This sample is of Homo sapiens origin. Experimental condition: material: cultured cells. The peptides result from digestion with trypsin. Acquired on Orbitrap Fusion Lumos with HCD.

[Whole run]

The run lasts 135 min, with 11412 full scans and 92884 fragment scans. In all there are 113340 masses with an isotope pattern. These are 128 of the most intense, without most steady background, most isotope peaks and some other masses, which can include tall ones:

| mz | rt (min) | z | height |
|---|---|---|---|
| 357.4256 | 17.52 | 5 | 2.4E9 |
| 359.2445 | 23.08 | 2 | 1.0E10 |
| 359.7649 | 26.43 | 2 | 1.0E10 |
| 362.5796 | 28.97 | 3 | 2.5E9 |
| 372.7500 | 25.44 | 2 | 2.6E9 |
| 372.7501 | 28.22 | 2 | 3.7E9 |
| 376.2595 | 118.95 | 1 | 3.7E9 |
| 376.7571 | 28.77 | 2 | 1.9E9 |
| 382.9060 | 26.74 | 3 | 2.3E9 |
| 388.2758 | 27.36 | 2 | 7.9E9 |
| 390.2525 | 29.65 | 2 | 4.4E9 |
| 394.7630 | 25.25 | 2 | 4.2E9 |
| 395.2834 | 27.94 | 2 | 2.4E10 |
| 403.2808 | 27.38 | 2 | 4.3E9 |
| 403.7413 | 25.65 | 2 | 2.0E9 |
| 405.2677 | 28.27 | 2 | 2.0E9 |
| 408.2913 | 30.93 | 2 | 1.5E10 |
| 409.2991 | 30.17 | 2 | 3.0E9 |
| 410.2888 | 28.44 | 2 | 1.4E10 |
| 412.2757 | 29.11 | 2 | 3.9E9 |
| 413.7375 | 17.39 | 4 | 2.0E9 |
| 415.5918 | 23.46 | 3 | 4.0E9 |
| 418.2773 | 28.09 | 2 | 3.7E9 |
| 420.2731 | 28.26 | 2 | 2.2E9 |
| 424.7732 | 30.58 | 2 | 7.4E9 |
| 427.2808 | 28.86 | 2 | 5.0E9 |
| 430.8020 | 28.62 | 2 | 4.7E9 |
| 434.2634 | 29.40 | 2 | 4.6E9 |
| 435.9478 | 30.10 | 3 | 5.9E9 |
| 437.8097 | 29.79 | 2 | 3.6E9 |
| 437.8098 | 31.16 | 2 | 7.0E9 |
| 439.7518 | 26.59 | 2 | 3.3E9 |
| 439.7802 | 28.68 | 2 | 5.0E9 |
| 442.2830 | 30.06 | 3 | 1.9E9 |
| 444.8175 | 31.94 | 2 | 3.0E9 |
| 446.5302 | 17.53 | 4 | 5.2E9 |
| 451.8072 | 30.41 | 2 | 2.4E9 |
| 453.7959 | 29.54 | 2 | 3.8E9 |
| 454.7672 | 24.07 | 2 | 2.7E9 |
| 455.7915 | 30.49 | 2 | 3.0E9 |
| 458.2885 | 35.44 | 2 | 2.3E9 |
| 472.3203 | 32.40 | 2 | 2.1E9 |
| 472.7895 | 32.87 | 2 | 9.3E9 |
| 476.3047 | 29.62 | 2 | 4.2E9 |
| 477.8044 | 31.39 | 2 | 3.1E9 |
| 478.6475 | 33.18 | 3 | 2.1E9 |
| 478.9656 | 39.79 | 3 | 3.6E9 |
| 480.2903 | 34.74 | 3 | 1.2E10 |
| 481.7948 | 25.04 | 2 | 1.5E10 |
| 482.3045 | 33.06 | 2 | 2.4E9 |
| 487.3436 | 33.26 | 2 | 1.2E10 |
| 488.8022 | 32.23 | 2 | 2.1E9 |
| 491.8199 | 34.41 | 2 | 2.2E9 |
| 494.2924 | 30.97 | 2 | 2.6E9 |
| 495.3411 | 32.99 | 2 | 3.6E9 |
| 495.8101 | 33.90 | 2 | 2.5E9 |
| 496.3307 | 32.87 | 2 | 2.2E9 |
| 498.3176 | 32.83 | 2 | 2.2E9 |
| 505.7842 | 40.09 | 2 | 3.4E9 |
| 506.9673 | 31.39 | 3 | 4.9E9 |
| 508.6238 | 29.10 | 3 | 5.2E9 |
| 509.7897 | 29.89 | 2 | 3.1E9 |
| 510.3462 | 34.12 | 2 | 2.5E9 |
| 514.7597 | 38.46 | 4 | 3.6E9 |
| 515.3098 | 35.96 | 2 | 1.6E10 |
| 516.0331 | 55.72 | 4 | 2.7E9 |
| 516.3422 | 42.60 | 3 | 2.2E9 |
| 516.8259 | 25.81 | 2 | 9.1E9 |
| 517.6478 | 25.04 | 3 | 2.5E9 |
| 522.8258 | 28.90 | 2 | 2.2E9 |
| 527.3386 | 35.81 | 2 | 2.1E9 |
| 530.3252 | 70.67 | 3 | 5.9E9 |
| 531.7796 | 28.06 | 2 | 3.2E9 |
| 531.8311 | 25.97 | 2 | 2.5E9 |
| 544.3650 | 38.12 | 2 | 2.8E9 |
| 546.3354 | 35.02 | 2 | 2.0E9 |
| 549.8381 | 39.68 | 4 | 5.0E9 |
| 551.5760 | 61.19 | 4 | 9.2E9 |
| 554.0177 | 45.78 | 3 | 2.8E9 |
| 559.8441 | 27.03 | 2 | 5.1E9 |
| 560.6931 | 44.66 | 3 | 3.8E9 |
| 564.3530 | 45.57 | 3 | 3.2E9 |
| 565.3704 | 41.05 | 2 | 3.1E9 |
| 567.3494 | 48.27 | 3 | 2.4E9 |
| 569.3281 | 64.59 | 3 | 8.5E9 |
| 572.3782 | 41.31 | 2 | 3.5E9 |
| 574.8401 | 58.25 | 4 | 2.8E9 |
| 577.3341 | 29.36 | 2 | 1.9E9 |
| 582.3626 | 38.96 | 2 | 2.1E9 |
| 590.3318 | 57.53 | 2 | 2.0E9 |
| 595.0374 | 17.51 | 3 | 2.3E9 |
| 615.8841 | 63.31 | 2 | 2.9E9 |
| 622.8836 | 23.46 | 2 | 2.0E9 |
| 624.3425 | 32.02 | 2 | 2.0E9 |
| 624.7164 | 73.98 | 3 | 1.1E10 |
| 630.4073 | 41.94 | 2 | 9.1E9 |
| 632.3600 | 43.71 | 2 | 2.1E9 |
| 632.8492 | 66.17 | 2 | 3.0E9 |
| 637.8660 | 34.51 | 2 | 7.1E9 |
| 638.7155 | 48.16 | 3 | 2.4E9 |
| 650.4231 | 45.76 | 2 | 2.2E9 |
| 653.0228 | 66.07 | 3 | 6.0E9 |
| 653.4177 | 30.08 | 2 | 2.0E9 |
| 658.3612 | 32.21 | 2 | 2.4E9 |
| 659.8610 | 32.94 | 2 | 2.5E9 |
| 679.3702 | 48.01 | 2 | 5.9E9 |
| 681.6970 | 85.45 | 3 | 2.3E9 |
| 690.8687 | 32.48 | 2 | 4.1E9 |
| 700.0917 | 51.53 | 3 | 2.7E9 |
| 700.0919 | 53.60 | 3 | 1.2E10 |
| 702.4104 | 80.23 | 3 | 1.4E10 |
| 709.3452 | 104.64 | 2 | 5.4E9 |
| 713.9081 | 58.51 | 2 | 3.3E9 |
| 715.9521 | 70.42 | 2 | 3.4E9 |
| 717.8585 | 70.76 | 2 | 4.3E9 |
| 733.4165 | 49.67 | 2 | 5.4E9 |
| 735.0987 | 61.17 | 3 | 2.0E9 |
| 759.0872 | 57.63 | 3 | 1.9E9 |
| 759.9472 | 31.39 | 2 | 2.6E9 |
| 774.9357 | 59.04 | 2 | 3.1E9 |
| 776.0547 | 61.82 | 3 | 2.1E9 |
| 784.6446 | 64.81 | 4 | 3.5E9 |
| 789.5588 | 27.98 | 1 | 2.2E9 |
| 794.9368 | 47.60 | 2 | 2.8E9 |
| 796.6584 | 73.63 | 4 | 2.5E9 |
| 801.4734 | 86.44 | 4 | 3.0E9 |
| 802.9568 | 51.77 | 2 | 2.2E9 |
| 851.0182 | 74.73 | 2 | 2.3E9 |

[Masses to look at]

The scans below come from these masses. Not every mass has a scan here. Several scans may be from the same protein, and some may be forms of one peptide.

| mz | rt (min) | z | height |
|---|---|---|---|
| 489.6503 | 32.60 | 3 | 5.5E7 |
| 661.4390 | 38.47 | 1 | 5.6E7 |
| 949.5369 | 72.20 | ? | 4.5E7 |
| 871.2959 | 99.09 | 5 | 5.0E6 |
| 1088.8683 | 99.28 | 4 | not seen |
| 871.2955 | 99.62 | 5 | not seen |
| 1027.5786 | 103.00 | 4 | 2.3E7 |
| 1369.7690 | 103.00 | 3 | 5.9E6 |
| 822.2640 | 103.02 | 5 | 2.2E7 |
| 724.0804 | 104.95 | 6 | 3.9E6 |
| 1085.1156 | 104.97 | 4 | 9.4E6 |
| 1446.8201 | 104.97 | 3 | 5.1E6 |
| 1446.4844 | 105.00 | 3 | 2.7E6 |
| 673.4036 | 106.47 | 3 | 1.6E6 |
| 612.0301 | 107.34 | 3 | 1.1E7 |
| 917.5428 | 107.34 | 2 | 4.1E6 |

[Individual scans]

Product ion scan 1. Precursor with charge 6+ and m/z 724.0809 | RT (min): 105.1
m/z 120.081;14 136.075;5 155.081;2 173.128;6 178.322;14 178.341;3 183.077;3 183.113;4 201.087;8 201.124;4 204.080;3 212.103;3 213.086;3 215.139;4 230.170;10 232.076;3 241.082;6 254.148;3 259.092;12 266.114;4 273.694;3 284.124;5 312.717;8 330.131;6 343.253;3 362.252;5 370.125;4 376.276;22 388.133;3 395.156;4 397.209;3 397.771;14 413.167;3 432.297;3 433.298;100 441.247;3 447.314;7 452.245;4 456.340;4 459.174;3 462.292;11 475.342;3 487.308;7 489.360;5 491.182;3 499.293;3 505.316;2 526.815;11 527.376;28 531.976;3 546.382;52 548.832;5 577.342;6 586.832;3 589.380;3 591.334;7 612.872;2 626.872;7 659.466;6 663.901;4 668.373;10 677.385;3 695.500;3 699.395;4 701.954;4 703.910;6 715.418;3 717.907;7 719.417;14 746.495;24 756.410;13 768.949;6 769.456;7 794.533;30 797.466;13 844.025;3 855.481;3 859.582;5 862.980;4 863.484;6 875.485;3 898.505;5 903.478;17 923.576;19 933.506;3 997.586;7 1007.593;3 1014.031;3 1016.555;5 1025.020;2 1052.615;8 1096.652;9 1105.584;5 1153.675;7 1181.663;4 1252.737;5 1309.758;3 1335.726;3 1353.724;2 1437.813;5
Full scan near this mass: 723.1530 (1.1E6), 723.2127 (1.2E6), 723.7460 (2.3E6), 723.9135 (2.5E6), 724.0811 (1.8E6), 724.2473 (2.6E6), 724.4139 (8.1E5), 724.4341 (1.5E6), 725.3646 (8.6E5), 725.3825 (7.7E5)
Peak labels:
376.276	y1
433.298	y2
546.382	y3
273.694	y3^2
659.466	y4
746.495	y5
859.582	y6
343.253	b1
456.340	b2
527.376	b3
794.533	b6
923.576	b7
1052.615	b8
1181.663	b9
1335.726	b11-H2O
1153.675	a9
173.128	TV-CO internal
183.077	AE-H2O internal
183.113	TV-H2O internal
201.087	AE internal
201.124	TV internal
204.080	AC[Carbamidomethyl]-CO internal
213.086	PN[Deamidated] internal
215.139	IT internal
232.076	AC[Carbamidomethyl] internal
241.082	EE-H2O internal
259.092	EE internal
330.131	AEE internal
370.125	EEE-H2O internal
388.133	EEE internal
397.209	PVAE internal
459.174	AEEE internal
230.170	whole tag
Assignment: [TMT6plex]-LIAPVAEEEATVPN[Deamidated]NK[TMT6plex]ITVVGVGQVGMAC[Carbamidomethyl]AISILGK[TMT6plex] isolated at M+2 - 40%; or [TMT6plex]-LIAPVAEEEATVPNN[Deamidated]K[TMT6plex]ITVVGVGQVGMAC[Carbamidomethyl]AISILGK[TMT6plex] isolated at M+2 - 35%; or [TMT6plex]-LIAPVAEEEATVPNNK[TMT6plex]ITVVGVGQ[Deamidated]VGMAC[Carbamidomethyl]AISILGK[TMT6plex] isolated at M+2 - 10%; or something unlisted - 15%

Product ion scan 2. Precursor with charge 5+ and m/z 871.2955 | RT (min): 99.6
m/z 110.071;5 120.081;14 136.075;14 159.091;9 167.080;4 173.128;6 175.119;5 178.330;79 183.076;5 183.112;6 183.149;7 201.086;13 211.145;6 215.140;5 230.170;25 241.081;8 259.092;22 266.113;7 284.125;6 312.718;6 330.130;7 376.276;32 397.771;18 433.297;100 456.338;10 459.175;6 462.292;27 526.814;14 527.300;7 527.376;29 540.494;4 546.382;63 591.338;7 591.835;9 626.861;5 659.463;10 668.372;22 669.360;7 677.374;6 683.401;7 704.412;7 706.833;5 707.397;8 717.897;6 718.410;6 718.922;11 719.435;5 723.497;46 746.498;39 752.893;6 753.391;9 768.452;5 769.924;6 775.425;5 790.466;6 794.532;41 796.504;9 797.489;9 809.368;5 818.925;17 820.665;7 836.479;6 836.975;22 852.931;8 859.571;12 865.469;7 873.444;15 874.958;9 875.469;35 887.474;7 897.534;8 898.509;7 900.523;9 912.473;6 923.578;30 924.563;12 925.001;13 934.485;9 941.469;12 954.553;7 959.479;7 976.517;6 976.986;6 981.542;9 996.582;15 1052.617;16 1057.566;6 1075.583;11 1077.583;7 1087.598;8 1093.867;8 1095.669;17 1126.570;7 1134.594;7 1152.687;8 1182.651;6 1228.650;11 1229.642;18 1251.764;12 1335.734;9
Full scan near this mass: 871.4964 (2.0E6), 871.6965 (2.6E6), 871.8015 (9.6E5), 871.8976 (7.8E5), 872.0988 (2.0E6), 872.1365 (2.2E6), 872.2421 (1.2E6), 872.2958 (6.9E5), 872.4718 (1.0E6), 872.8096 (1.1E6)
Peak labels:
376.276	y1
433.297	y2
546.382	y3
659.463	y4
746.498	y5
456.338	b2
527.376	b3
723.497	b5
794.532	b6
923.578	b7
1052.617	b8
1335.734	b11-H2O
330.130	AEE internal
459.175	AEEE internal
683.401	PNNK[TMT6plex] internal
897.534	PNNK[TMT6plex]IT internal
230.170	whole tag
Assignment: [TMT6plex]-LIAPVAEEEATVPNNK[TMT6plex]ITVVGVGQVGM[Oxidation]AC[Carbamidomethyl]AISILGK[TMT6plex] - 90%

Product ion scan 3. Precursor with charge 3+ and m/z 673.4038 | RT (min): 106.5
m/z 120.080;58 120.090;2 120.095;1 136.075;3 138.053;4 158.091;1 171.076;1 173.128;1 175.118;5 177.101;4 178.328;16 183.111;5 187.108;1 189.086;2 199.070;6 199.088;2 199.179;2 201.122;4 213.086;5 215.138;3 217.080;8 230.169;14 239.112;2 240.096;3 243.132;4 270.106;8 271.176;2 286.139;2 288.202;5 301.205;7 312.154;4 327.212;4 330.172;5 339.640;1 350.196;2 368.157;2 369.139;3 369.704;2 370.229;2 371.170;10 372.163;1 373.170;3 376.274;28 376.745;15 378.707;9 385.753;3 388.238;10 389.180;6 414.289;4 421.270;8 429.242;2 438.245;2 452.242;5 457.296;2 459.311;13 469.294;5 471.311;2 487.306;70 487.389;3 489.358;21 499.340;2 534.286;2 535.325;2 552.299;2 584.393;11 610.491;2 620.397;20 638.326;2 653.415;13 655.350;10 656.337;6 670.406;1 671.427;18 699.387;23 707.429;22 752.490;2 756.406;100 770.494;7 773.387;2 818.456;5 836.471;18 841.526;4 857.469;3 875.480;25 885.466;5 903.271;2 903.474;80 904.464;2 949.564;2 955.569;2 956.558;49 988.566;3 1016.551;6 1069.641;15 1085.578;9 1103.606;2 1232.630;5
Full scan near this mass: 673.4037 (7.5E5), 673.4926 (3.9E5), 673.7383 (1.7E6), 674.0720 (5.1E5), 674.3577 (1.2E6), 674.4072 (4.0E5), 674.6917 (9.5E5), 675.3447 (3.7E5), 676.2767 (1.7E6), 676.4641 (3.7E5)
Peak labels:
376.274	y1
489.358	y2
620.397	y3
707.429	y4
836.471	y5
949.564	y6
301.205	b1
414.289	b2
471.311	b3
584.393	b4
671.427	b5
770.494	b6
841.526	b7
956.558	b8
1069.641	b9
818.456	y5-H2O
653.415	b5-H2O
752.490	b6-H2O
286.139	VAD internal
373.170	SVAD internal
230.169	whole tag
Assignment: [TMT6plex]-AIGLSVADLIESMLK[TMT6plex] - 99%

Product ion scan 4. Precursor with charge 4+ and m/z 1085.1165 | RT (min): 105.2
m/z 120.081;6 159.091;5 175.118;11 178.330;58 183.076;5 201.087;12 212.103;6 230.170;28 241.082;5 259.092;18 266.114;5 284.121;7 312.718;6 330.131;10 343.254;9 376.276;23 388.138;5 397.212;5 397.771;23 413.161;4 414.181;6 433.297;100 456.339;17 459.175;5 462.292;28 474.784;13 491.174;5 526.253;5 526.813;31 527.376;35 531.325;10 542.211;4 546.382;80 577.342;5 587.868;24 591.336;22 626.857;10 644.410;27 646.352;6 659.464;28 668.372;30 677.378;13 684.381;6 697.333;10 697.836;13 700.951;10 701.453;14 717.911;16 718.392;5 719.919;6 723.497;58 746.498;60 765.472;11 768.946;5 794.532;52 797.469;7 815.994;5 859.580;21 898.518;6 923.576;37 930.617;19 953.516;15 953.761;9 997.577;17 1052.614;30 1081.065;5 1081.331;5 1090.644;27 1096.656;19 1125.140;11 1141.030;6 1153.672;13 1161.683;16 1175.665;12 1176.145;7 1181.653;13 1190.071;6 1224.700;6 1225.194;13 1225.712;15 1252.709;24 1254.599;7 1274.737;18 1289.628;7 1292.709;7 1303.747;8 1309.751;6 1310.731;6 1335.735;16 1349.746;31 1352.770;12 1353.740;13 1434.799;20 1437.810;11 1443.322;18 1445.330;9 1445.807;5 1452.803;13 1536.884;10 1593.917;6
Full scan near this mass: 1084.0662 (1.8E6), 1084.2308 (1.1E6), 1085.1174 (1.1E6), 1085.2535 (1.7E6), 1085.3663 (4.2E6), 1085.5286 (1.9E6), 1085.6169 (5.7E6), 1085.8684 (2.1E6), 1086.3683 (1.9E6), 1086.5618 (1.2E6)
Compared with scan 2, the neutral mass is about 15.00 Da lighter. Shared peaks include that scan's b6, b7, b8, y1, y2, y3, y4 and y5.
Peak labels:
376.276	y1
433.297	y2
546.382	y3
659.464	y4
746.498	y5
859.580	y6
930.617	y7
1090.644	y8
1161.683	y9
1292.709	y10
1349.746	y11
1443.322	y24^2
343.254	b1
456.339	b2
527.376	b3
723.497	b5
794.532	b6
923.576	b7
1052.614	b8
1181.653	b9
1252.709	b10
1353.740	b11
1452.803	b12
1125.140	b17^2
1175.665	b18^2
1225.194	b19^2
1274.737	b20^2
1352.770	b22^2
1445.330	b24^2
1335.735	b11-H2O
1434.799	b12-H2O
1153.672	a9
1224.700	a10
183.076	AE-H2O internal
201.087	AE internal
212.103	PN internal
241.082	EE-H2O internal
259.092	EE internal
330.131	AEE internal
388.138	EEE internal
459.175	AEEE internal
526.253	PVAEE internal
797.469	PNN[Deamidated]K[TMT6plex]I internal
898.518	PNN[Deamidated]K[TMT6plex]IT internal
230.170	whole tag
Assignment: [TMT6plex]-LIAPVAEEEATVPNN[Deamidated]K[TMT6plex]ITVVGVGQVGMAC[Carbamidomethyl]AISILGK[TMT6plex] - 50%; or [TMT6plex]-LIAPVAEEEATVPN[Deamidated]NK[TMT6plex]ITVVGVGQVGMAC[Carbamidomethyl]AISILGK[TMT6plex] - 45%

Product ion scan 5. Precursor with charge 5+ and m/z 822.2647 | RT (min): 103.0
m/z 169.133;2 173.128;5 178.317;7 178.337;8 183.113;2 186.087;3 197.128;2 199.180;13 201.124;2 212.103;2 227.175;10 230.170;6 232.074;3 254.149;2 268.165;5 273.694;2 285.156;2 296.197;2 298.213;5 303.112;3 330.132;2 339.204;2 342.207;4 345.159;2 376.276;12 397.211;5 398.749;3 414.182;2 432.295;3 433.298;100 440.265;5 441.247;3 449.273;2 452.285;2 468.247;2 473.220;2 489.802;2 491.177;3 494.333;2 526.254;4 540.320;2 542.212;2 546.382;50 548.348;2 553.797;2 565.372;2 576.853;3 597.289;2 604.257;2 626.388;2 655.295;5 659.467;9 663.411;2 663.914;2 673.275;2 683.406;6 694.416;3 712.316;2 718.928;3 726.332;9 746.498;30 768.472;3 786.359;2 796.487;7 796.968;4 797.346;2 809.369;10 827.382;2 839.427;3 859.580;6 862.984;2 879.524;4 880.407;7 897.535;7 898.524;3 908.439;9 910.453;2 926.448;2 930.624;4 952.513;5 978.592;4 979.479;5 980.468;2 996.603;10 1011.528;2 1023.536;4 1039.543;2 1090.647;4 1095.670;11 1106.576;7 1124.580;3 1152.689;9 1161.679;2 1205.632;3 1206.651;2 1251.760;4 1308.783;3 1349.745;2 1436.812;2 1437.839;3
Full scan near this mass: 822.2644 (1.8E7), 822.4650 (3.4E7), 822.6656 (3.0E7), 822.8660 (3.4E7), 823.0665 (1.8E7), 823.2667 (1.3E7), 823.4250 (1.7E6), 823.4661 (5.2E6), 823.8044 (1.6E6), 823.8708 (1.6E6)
Relative to scan 2, the neutral mass is about 245.15 Da lighter. The peaks in common include scan 2's y1, y2, y3, y4 and y5.
Peak labels:
376.276	y1
433.298	y2
546.382	y3
273.694	y3^2
659.467	y4
746.498	y5
859.580	y6
930.624	y7
1090.647	y8
1161.679	y9
1349.745	y11
227.175	b2
298.213	b3
494.333	b5
565.372	b6
694.416	b7
952.513	b9
1023.536	b10
1124.580	b11
1106.576	b11-H2O
1205.632	b12-H2O
199.180	a2
169.133	PV-CO internal
173.128	TV-CO internal
183.113	TV-H2O internal
186.087	GQ internal
197.128	PV internal
201.124	TV internal
212.103	PN internal
232.074	AC[Carbamidomethyl] internal
268.165	APV internal
285.156	VGQ internal
303.112	AC[Carbamidomethyl]A internal
330.132	AEE internal
339.204	APVA internal
345.159	C[Carbamidomethyl]AI internal
397.211	PVAE internal
526.254	PVAEE internal
655.295	PVAEEE internal
683.406	PNNK[TMT6plex] internal
796.487	PNNK[TMT6plex]I internal
897.535	PNNK[TMT6plex]IT internal
230.170	whole tag
Assignment: LIAPVAEEEATVPNNK[TMT6plex]ITVVGVGQVGMAC[Carbamidomethyl]AISILGK[TMT6plex] - 99%

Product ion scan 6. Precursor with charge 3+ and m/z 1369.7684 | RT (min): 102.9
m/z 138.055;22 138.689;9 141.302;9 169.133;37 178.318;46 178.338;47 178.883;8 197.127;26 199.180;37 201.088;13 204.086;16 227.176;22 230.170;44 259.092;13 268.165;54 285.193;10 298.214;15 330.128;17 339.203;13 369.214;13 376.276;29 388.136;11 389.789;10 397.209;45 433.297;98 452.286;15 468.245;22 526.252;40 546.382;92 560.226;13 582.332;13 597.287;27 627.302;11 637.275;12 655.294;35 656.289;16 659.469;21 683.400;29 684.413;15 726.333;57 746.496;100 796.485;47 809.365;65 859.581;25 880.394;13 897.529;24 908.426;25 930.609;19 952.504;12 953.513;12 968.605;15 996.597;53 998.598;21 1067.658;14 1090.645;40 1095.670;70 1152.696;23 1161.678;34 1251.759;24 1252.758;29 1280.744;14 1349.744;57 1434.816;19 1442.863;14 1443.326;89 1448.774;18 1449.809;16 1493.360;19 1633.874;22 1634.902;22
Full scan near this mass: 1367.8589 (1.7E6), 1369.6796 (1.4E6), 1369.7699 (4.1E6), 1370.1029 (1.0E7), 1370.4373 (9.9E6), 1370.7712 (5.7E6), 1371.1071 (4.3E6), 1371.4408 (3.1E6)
The same neutral mass as scan 5, in a different charge state and at about the same time. Recurring here: scan 5's y3, y4, y5, y6, y7, y8, y9 and y11.
Peak labels:
376.276	y1
433.297	y2
546.382	y3
659.469	y4
746.496	y5
859.581	y6
930.609	y7
1090.645	y8
1161.678	y9
1349.744	y11
1633.874	y14
227.176	b2
298.214	b3
952.504	b9
953.513	b16^2
199.180	a2
268.165	APV internal
330.128	AEE internal
339.203	APVA internal
369.214	ATVP internal
388.136	EEE internal
397.209	PVAE internal
526.252	PVAEE internal
655.294	PVAEEE internal
683.400	PNNK[TMT6plex] internal
796.485	PNNK[TMT6plex]I internal
897.529	PNNK[TMT6plex]IT internal
230.170	whole tag
Assignment: LIAPVAEEEATVPNNK[TMT6plex]ITVVGVGQVGMAC[Carbamidomethyl]AISILGK[TMT6plex] - 90%

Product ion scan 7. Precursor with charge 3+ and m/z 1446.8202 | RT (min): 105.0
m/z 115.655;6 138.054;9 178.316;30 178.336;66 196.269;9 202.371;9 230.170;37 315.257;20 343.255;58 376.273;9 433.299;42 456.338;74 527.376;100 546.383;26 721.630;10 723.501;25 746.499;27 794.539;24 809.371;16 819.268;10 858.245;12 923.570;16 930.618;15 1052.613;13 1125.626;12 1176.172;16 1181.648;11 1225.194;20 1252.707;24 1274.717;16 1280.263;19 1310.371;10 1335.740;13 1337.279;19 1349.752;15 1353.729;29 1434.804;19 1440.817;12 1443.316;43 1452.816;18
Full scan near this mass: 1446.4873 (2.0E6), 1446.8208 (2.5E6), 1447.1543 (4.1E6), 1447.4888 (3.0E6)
Peak labels:
376.273	y1
433.299	y2
546.383	y3
746.499	y5
930.618	y7
1349.752	y11
1280.263	y21^2
1337.279	y22^2
1443.316	y24^2
343.255	b1
456.338	b2
527.376	b3
723.501	b5
794.539	b6
923.570	b7
1052.613	b8
1181.648	b9
1252.707	b10
1353.729	b11
1452.816	b12
1225.194	b19^2
1274.717	b20^2
1335.740	b11-H2O
1434.804	b12-H2O
315.257	a1
1440.817	precursor-NH3^3
230.170	whole tag
Assignment: [TMT6plex]-LIAPVAEEEATVPN[Deamidated]NK[TMT6plex]ITVVGVGQVGMAC[Carbamidomethyl]AISILGK[TMT6plex] isolated at M+1 - 50%; or [TMT6plex]-LIAPVAEEEATVPNN[Deamidated]K[TMT6plex]ITVVGVGQVGMAC[Carbamidomethyl]AISILGK[TMT6plex] isolated at M+1 - 35%

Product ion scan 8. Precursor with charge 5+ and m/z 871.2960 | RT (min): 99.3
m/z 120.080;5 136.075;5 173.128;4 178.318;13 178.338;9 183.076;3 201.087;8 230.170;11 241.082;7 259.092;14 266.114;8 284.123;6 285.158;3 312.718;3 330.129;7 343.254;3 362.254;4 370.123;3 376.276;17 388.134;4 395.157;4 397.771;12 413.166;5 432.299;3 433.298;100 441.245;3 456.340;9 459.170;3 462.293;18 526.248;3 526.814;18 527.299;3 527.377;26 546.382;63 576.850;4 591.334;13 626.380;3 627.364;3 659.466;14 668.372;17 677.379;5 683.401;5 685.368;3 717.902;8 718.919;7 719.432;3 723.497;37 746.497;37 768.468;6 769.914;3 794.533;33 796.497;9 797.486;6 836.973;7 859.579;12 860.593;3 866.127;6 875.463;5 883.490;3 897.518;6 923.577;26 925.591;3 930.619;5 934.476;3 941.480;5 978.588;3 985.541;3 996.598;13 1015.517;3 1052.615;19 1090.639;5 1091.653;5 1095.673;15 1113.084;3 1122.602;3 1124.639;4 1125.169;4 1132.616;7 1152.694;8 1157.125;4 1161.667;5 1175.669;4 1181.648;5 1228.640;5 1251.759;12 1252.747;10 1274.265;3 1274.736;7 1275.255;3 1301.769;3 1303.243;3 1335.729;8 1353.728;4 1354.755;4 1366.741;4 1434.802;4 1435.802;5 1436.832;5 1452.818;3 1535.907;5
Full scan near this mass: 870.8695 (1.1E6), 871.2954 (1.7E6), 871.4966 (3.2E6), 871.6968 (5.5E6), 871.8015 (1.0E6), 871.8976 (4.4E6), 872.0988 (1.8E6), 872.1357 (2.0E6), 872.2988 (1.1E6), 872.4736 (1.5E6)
The same precursor as scan 2 and at about the same time. Recurring here: that scan's b6, b7, b8, y1, y2, y3, y4 and y5.
Peak labels:
376.276	y1
433.298	y2
546.382	y3
659.466	y4
746.497	y5
859.579	y6
930.619	y7
1090.639	y8
343.254	b1
456.340	b2
527.377	b3
723.497	b5
794.533	b6
923.577	b7
1052.615	b8
1181.648	b9
1452.818	b12
1124.639	b17^2
1335.729	b11-H2O
1434.802	b12-H2O
183.076	AE-H2O internal
201.087	AE internal
241.082	EE-H2O internal
259.092	EE internal
285.158	VGQ internal
330.129	AEE internal
370.123	EEE-H2O internal
388.134	EEE internal
459.170	AEEE internal
526.248	PVAEE internal
683.401	PNNK[TMT6plex] internal
230.170	whole tag
1435.802	b12-H2O isotope
Assignment: [TMT6plex]-LIAPVAEEEATVPNNK[TMT6plex]ITVVGVGQVGM[Oxidation]AC[Carbamidomethyl]AISILGK[TMT6plex] - 99%

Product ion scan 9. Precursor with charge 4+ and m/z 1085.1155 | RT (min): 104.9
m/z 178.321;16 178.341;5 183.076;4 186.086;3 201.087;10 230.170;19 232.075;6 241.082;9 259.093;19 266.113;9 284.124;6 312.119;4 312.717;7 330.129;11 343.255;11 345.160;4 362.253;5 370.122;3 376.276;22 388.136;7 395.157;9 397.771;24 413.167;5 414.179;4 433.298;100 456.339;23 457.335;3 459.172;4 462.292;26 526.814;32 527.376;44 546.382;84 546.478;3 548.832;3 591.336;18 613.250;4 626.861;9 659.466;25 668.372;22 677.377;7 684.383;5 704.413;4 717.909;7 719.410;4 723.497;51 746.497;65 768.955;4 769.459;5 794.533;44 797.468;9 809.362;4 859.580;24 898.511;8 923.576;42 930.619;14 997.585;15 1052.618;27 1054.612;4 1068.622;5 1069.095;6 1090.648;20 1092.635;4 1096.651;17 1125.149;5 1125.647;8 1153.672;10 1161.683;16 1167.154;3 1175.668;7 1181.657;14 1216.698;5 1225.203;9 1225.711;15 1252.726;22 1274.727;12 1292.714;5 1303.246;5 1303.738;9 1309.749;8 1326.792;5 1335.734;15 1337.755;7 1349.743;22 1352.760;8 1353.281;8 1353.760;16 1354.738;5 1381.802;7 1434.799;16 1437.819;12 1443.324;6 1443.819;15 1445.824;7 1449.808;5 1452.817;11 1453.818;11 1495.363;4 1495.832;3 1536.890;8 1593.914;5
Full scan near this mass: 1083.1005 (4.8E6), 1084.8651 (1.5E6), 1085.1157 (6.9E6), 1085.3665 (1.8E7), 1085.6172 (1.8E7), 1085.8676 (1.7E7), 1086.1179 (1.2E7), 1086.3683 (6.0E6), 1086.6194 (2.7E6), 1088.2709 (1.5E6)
Compared with scan 5, the neutral mass is about 230.15 Da heavier. The peaks in common include scan 5's y3, y4, y5, y6, y7, y8, y9 and y11.
Peak labels:
376.276	y1
433.298	y2
546.382	y3
659.466	y4
746.497	y5
859.580	y6
930.619	y7
1090.648	y8
1161.683	y9
1349.743	y11
1443.324	y24^2
343.255	b1
456.339	b2
527.376	b3
723.497	b5
794.533	b6
923.576	b7
1052.618	b8
1181.657	b9
1452.817	b12
1125.149	b17^2
1175.668	b18^2
1225.203	b19^2
1274.727	b20^2
1303.246	b21^2
1092.635	y20-H2O^2
1335.734	b11-H2O
1434.799	b12-H2O
1167.154	b18-NH3^2
1216.698	b19-NH3^2
1153.672	a9
183.076	AE-H2O internal
186.086	GQ internal
201.087	AE internal
232.075	AC[Carbamidomethyl] internal
241.082	EE-H2O internal
259.093	EE internal
312.119	AEE-H2O internal
330.129	AEE internal
345.160	C[Carbamidomethyl]AI internal
370.122	EEE-H2O internal
388.136	EEE internal
459.172	AEEE internal
797.468	PNN[Deamidated]K[TMT6plex]I internal
230.170	whole tag
1125.647	b17^2 isotope
1225.711	b19^2 isotope
1303.738	b21^2 isotope
1443.819	y24^2 isotope
1453.818	b12 isotope
Assignment: [TMT6plex]-LIAPVAEEEATVPNN[Deamidated]K[TMT6plex]ITVVGVGQVGMAC[Carbamidomethyl]AISILGK[TMT6plex] - 55%; or [TMT6plex]-LIAPVAEEEATVPN[Deamidated]NK[TMT6plex]ITVVGVGQVGMAC[Carbamidomethyl]AISILGK[TMT6plex] - 40%

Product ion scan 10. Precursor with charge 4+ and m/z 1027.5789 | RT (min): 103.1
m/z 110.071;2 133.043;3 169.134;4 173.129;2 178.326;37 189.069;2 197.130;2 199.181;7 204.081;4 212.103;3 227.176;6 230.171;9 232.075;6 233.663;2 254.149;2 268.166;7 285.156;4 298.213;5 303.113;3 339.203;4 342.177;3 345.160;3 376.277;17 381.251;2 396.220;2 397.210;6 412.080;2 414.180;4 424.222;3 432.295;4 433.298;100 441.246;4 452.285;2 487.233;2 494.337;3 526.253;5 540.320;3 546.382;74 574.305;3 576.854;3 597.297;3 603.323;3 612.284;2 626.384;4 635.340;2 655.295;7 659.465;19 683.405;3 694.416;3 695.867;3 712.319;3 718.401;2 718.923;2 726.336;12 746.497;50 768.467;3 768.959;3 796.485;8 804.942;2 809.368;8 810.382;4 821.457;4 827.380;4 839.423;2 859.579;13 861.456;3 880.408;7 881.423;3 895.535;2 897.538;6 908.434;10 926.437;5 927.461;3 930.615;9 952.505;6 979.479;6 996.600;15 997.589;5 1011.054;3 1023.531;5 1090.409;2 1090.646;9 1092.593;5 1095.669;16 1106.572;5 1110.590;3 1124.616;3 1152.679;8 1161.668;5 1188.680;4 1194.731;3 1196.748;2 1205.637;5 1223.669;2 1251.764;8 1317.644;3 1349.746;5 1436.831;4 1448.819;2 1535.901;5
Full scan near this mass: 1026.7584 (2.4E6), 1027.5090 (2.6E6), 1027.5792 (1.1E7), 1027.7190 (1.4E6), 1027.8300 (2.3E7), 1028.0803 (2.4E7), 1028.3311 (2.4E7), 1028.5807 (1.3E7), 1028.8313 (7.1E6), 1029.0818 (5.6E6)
Same neutral mass as scan 5, at another charge and at about the same time. Recurring here: that scan's y3, y4, y5, y6, y7, y8, y9 and y11.
Peak labels:
376.277	y1
433.298	y2
546.382	y3
659.465	y4
746.497	y5
859.579	y6
930.615	y7
1090.646	y8
1161.668	y9
1349.746	y11
1448.819	y12
227.176	b2
298.213	b3
494.337	b5
694.416	b7
952.505	b9
1023.531	b10
1223.669	b12
1106.572	b11-H2O
1205.637	b12-H2O
199.181	a2
169.134	PV-CO internal
189.069	GM internal
197.130	PV internal
204.081	AC[Carbamidomethyl]-CO internal
212.103	PN internal
232.075	AC[Carbamidomethyl] internal
268.166	APV internal
285.156	VGQ internal
303.113	AC[Carbamidomethyl]A internal
339.203	APVA internal
342.177	GVGQ internal
345.160	C[Carbamidomethyl]AI internal
381.251	IAPV internal
397.210	PVAE internal
526.253	PVAEE internal
655.295	PVAEEE internal
683.405	PNNK[TMT6plex] internal
796.485	PNNK[TMT6plex]I internal
897.538	PNNK[TMT6plex]IT internal
133.043	immonium C(cam)
230.171	whole tag
Assignment: LIAPVAEEEATVPNNK[TMT6plex]ITVVGVGQVGMAC[Carbamidomethyl]AISILGK[TMT6plex] - 99%

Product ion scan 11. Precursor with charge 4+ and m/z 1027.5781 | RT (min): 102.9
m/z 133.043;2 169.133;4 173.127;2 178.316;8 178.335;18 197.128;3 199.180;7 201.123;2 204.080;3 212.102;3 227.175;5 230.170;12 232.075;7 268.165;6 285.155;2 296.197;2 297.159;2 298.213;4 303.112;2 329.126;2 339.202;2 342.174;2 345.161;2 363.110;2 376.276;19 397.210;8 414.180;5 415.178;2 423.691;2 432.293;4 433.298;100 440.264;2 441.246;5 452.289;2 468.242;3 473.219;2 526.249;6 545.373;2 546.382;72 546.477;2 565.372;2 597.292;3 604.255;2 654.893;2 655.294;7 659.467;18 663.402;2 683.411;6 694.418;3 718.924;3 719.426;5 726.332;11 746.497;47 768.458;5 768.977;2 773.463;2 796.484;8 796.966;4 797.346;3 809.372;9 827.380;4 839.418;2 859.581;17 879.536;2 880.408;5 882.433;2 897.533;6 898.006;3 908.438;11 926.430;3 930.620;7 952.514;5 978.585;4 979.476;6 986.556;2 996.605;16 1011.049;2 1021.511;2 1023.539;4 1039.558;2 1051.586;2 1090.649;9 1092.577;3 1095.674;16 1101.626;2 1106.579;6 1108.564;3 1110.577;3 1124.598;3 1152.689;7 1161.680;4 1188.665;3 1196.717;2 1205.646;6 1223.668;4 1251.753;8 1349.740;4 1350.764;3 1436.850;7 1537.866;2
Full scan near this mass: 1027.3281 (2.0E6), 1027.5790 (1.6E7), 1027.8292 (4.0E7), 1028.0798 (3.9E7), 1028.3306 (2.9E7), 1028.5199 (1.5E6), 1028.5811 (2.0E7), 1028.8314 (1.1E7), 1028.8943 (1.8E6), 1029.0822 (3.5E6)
Same neutral mass as scan 6, at another charge and at about the same time. Shared peaks include that scan's y3, y4, y5, y6, y7, y8, y9 and y11.
Peak labels:
376.276	y1
433.298	y2
546.382	y3
659.467	y4
746.497	y5
859.581	y6
930.620	y7
1090.649	y8
1161.680	y9
1349.740	y11
1101.626	y20^2
227.175	b2
298.213	b3
565.372	b6
694.418	b7
1023.539	b10
1106.579	b11-H2O
1205.646	b12-H2O
1051.586	b18-H2O^2
199.180	a2
169.133	PV-CO internal
173.127	TV-CO internal
197.128	PV internal
201.123	TV internal
204.080	AC[Carbamidomethyl]-CO internal
212.102	PN internal
232.075	AC[Carbamidomethyl] internal
268.165	APV internal
285.155	VGQ internal
303.112	AC[Carbamidomethyl]A internal
339.202	APVA internal
345.161	C[Carbamidomethyl]AI internal
397.210	PVAE internal
526.249	PVAEE internal
655.294	PVAEEE internal
796.484	PNNK[TMT6plex]I internal
897.533	PNNK[TMT6plex]IT internal
133.043	immonium C(cam)
230.170	whole tag
Assignment: LIAPVAEEEATVPNNK[TMT6plex]ITVVGVGQVGMAC[Carbamidomethyl]AISILGK[TMT6plex] - 99%

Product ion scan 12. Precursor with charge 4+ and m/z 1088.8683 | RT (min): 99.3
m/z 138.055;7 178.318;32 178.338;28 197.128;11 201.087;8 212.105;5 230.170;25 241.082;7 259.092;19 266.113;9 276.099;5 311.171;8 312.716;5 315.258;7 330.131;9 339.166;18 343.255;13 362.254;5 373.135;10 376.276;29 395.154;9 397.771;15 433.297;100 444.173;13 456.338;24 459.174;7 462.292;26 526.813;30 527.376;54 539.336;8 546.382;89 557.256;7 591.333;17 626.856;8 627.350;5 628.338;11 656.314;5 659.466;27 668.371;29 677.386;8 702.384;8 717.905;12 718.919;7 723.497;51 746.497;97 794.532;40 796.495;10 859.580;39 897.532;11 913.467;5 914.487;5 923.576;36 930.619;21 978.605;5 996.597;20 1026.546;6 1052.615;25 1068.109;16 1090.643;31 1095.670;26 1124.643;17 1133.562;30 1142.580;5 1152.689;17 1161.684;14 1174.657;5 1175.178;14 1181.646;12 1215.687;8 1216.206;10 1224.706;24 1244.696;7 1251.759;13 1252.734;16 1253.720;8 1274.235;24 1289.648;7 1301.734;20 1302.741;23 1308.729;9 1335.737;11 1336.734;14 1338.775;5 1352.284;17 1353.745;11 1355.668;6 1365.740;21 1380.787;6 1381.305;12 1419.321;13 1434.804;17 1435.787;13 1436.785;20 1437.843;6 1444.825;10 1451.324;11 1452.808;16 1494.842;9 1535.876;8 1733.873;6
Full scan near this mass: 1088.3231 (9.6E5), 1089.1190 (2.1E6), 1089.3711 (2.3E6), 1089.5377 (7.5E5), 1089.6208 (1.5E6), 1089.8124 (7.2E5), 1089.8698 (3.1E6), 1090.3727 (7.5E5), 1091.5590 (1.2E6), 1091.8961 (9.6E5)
The same neutral mass as scan 8, in a different charge state and at about the same time. The peaks in common include that scan's y1, y2, y3, y4, y5, y6, y7 and y8.
Peak labels:
376.276	y1
433.297	y2
546.382	y3
659.466	y4
746.497	y5
859.580	y6
930.619	y7
1090.643	y8
1161.684	y9
1308.729	y10
1365.740	y11
343.255	b1
456.338	b2
527.376	b3
723.497	b5
794.532	b6
923.576	b7
1052.615	b8
1181.646	b9
1353.745	b11
1452.808	b12
1068.109	b16^2
1124.643	b17^2
1175.178	b18^2
1224.706	b19^2
1274.235	b20^2
1302.741	b21^2
1352.284	b22^2
1380.787	b23^2
1444.825	b24^2
1335.737	b11-H2O
1434.804	b12-H2O
1216.206	b19-NH3^2
315.258	a1
197.128	PV internal
201.087	AE internal
212.105	PN internal
241.082	EE-H2O internal
259.092	EE internal
276.099	GM[Oxidation]A internal
311.171	VPN internal
330.131	AEE internal
459.174	AEEE internal
897.532	PNNK[TMT6plex]IT internal
230.170	whole tag
1336.734	b11-H2O isotope
Assignment: [TMT6plex]-LIAPVAEEEATVPNNK[TMT6plex]ITVVGVGQVGM[Oxidation]AC[Carbamidomethyl]AISILGK[TMT6plex] - 99%

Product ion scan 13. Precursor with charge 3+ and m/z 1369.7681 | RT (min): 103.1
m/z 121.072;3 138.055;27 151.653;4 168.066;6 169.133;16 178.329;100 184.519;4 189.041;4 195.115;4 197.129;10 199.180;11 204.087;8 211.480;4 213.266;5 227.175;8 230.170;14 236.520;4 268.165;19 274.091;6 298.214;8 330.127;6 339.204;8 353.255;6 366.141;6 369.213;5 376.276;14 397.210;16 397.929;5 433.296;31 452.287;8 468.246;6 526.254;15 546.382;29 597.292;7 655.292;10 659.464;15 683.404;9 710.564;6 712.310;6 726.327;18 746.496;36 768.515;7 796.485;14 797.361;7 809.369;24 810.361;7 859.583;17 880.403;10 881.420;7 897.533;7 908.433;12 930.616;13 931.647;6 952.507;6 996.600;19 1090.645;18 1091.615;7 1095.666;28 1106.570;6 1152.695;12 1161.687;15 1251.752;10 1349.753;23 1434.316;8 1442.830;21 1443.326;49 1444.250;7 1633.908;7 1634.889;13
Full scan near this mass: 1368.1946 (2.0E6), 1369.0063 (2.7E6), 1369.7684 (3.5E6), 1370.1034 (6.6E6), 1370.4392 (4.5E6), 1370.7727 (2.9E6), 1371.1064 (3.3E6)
Same neutral mass as scan 11, at another charge and at about the same time. The peaks in common include scan 11's y3, y4, y5, y6, y7, y8, y9 and y11.
Peak labels:
376.276	y1
433.296	y2
546.382	y3
659.464	y4
746.496	y5
859.583	y6
930.616	y7
1090.645	y8
1161.687	y9
1349.753	y11
1633.908	y14
1442.830	y24^2
227.175	b2
298.214	b3
952.507	b9
1434.316	y24-NH3^2
1106.570	b11-H2O
199.180	a2
268.165	APV internal
330.127	AEE internal
339.204	APVA internal
369.213	ATVP internal
397.210	PVAE internal
526.254	PVAEE internal
655.292	PVAEEE internal
683.404	PNNK[TMT6plex] internal
796.485	PNNK[TMT6plex]I internal
897.533	PNNK[TMT6plex]IT internal
230.170	whole tag
1443.326	y24^2 isotope
Assignment: LIAPVAEEEATVPNNK[TMT6plex]ITVVGVGQVGMAC[Carbamidomethyl]AISILGK[TMT6plex] - 90%

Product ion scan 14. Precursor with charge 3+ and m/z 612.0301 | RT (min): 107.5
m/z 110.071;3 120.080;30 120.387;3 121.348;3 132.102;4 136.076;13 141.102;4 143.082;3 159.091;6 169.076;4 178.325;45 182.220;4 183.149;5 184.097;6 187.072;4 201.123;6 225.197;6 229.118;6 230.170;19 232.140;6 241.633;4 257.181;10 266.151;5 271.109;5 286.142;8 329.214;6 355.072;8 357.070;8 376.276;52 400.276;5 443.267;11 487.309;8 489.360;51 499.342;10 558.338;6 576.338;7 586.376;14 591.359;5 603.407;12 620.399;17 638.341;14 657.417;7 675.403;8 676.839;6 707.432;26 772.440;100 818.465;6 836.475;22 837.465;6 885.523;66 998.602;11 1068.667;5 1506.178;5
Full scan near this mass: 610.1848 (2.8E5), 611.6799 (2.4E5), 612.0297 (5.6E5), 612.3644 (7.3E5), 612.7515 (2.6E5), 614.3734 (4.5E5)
Compared with scan 3, the neutral mass is about 184.12 Da lighter. Recurring here: scan 3's y1, y2, y3, y4 and y5. Moved by the same mass: scan 3's b4 to 400.276 (b2 here), b5 to 487.309 (b3 here), b6 to 586.376 (b4 here), b7 to 657.417 (b5 here), b8 to 772.440 (b6 here).
Peak labels:
376.276	y1
489.360	y2
620.399	y3
707.432	y4
836.475	y5
400.276	b2
487.309	b3
586.376	b4
657.417	b5
772.440	b6
885.523	b7
998.602	b8
818.465	y5-H2O
187.072	AD internal
201.123	LS internal
229.118	DL internal
286.142	VAD internal
230.170	whole tag
Assignment: [TMT6plex]-GLSVADLIESMLK[TMT6plex] - 99%

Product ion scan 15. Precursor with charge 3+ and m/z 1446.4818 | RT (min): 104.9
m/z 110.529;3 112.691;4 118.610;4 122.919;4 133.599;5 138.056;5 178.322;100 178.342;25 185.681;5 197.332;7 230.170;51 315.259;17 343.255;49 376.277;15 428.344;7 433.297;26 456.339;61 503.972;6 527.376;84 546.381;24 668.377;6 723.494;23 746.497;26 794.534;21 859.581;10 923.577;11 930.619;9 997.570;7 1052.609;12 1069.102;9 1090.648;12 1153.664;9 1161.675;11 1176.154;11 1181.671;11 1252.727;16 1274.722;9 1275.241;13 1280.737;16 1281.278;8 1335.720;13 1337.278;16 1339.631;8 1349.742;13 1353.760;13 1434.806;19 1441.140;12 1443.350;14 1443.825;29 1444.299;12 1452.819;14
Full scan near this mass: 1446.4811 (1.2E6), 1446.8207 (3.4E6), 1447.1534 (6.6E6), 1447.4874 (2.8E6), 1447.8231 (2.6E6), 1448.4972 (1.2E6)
Compared with scan 5, the neutral mass is about 230.14 Da heavier. The peaks in common include that scan's y2, y3, y5, y6, y7, y8, y9 and y11.
Peak labels:
376.277	y1
433.297	y2
546.381	y3
746.497	y5
859.581	y6
930.619	y7
1090.648	y8
1161.675	y9
1349.742	y11
1337.278	y22^2
343.255	b1
456.339	b2
527.376	b3
723.494	b5
794.534	b6
923.577	b7
1052.609	b8
1181.671	b9
1353.760	b11
1452.819	b12
1274.722	b20^2
1335.720	b11-H2O
1434.806	b12-H2O
315.259	a1
428.344	a2
1153.664	a9
230.170	whole tag
Assignment: [TMT6plex]-LIAPVAEEEATVPN[Deamidated]NK[TMT6plex]ITVVGVGQVGMAC[Carbamidomethyl]AISILGK[TMT6plex] - 70%; or [TMT6plex]-LIAPVAEEEATVPNN[Deamidated]K[TMT6plex]ITVVGVGQVGMAC[Carbamidomethyl]AISILGK[TMT6plex] - 15%; or something unlisted - 15%

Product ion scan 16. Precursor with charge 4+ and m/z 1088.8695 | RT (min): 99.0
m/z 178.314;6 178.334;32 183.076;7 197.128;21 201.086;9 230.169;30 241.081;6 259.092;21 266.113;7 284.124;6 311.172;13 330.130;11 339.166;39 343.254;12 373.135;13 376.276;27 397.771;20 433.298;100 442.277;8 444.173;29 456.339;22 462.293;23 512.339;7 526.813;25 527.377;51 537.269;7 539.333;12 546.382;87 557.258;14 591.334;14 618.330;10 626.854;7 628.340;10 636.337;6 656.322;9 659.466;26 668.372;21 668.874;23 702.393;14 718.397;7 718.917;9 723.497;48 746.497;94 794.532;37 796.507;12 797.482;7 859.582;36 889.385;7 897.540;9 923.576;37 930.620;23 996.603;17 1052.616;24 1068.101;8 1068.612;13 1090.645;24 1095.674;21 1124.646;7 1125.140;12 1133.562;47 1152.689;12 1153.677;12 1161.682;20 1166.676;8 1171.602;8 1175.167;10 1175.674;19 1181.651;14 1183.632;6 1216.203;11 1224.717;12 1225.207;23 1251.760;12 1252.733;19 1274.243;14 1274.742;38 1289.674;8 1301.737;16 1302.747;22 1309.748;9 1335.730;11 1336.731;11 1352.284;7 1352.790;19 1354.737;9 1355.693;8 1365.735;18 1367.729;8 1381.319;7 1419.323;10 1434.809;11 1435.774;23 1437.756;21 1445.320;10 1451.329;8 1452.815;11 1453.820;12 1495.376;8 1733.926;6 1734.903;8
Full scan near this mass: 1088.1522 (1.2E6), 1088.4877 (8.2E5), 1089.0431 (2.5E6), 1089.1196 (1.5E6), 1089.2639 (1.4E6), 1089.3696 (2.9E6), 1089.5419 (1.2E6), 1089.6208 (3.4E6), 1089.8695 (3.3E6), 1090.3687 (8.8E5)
The same precursor as scan 12 and at about the same time. Recurring here: scan 12's y3, y4, y5, y6, y7, y8, y9 and y11.
Peak labels:
376.276	y1
433.298	y2
546.382	y3
659.466	y4
746.497	y5
859.582	y6
930.620	y7
1090.645	y8
1161.682	y9
1365.735	y11
343.254	b1
456.339	b2
527.377	b3
723.497	b5
794.532	b6
923.576	b7
1052.616	b8
1181.651	b9
1452.815	b12
1068.101	b16^2
1124.646	b17^2
1175.167	b18^2
1224.717	b19^2
1274.243	b20^2
1302.747	b21^2
1352.284	b22^2
1301.737	y11-CH4SO
1335.730	b11-H2O
1434.809	b12-H2O
1166.676	b18-NH3^2
1216.203	b19-NH3^2
183.076	AE-H2O internal
197.128	PV internal
201.086	AE internal
241.081	EE-H2O internal
259.092	EE internal
311.172	VPN internal
330.130	AEE internal
897.540	PNNK[TMT6plex]IT internal
230.169	whole tag
1125.140	b17^2 isotope
1175.674	b18^2 isotope
1274.742	b20^2 isotope
1336.731	b11-H2O isotope
1352.790	b22^2 isotope
1453.820	b12 isotope
Assignment: [TMT6plex]-LIAPVAEEEATVPNNK[TMT6plex]ITVVGVGQVGM[Oxidation]AC[Carbamidomethyl]AISILGK[TMT6plex] - 99%

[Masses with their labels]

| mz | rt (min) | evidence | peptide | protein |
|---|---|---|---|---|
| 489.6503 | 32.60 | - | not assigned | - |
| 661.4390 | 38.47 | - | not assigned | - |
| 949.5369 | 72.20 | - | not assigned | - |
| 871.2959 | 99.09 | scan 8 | [TMT6plex]-LIAPVAEEEATVPNNK[TMT6plex]ITVVGVGQVGM[Oxidation]AC[Carbamidomethyl]AISILGK[TMT6plex] | LDHB |
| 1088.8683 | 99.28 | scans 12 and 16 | [TMT6plex]-LIAPVAEEEATVPNNK[TMT6plex]ITVVGVGQVGM[Oxidation]AC[Carbamidomethyl]AISILGK[TMT6plex] | LDHB |
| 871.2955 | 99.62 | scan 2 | [TMT6plex]-LIAPVAEEEATVPNNK[TMT6plex]ITVVGVGQVGM[Oxidation]AC[Carbamidomethyl]AISILGK[TMT6plex] | LDHB |
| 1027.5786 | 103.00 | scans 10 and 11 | LIAPVAEEEATVPNNK[TMT6plex]ITVVGVGQVGMAC[Carbamidomethyl]AISILGK[TMT6plex] | LDHB |
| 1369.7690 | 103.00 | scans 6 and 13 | LIAPVAEEEATVPNNK[TMT6plex]ITVVGVGQVGMAC[Carbamidomethyl]AISILGK[TMT6plex] | LDHB |
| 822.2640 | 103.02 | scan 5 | LIAPVAEEEATVPNNK[TMT6plex]ITVVGVGQVGMAC[Carbamidomethyl]AISILGK[TMT6plex] | LDHB |
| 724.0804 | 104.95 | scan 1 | [TMT6plex]-LIAPVAEEEATVPN[Deamidated]NK[TMT6plex]ITVVGVGQVGMAC[Carbamidomethyl]AISILGK[TMT6plex] isolated at M+2 (uncertain) | LDHB |
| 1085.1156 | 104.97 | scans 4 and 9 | [TMT6plex]-LIAPVAEEEATVPNN[Deamidated]K[TMT6plex]ITVVGVGQVGMAC[Carbamidomethyl]AISILGK[TMT6plex] (site uncertain) | LDHB |
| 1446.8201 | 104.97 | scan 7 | [TMT6plex]-LIAPVAEEEATVPN[Deamidated]NK[TMT6plex]ITVVGVGQVGMAC[Carbamidomethyl]AISILGK[TMT6plex] isolated at M+1 (uncertain) | LDHB |
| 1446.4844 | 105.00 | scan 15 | [TMT6plex]-LIAPVAEEEATVPN[Deamidated]NK[TMT6plex]ITVVGVGQVGMAC[Carbamidomethyl]AISILGK[TMT6plex] (uncertain) | LDHB |
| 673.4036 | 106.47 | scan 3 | [TMT6plex]-AIGLSVADLIESMLK[TMT6plex] | LDHB |
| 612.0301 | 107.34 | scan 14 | [TMT6plex]-GLSVADLIESMLK[TMT6plex] | LDHB |
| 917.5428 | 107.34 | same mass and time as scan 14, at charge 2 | [TMT6plex]-GLSVADLIESMLK[TMT6plex] | LDHB |

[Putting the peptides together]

- Scans 1, 2, 3, 4, 5, 6, 7, 8, 9, 10, 11, 12, 13, 14, 15 and 16: 3 peptides of L-lactate dehydrogenase B chain (LDHB, P07195). These scans cover residues 8-43 and 252-266 of its 334 residues.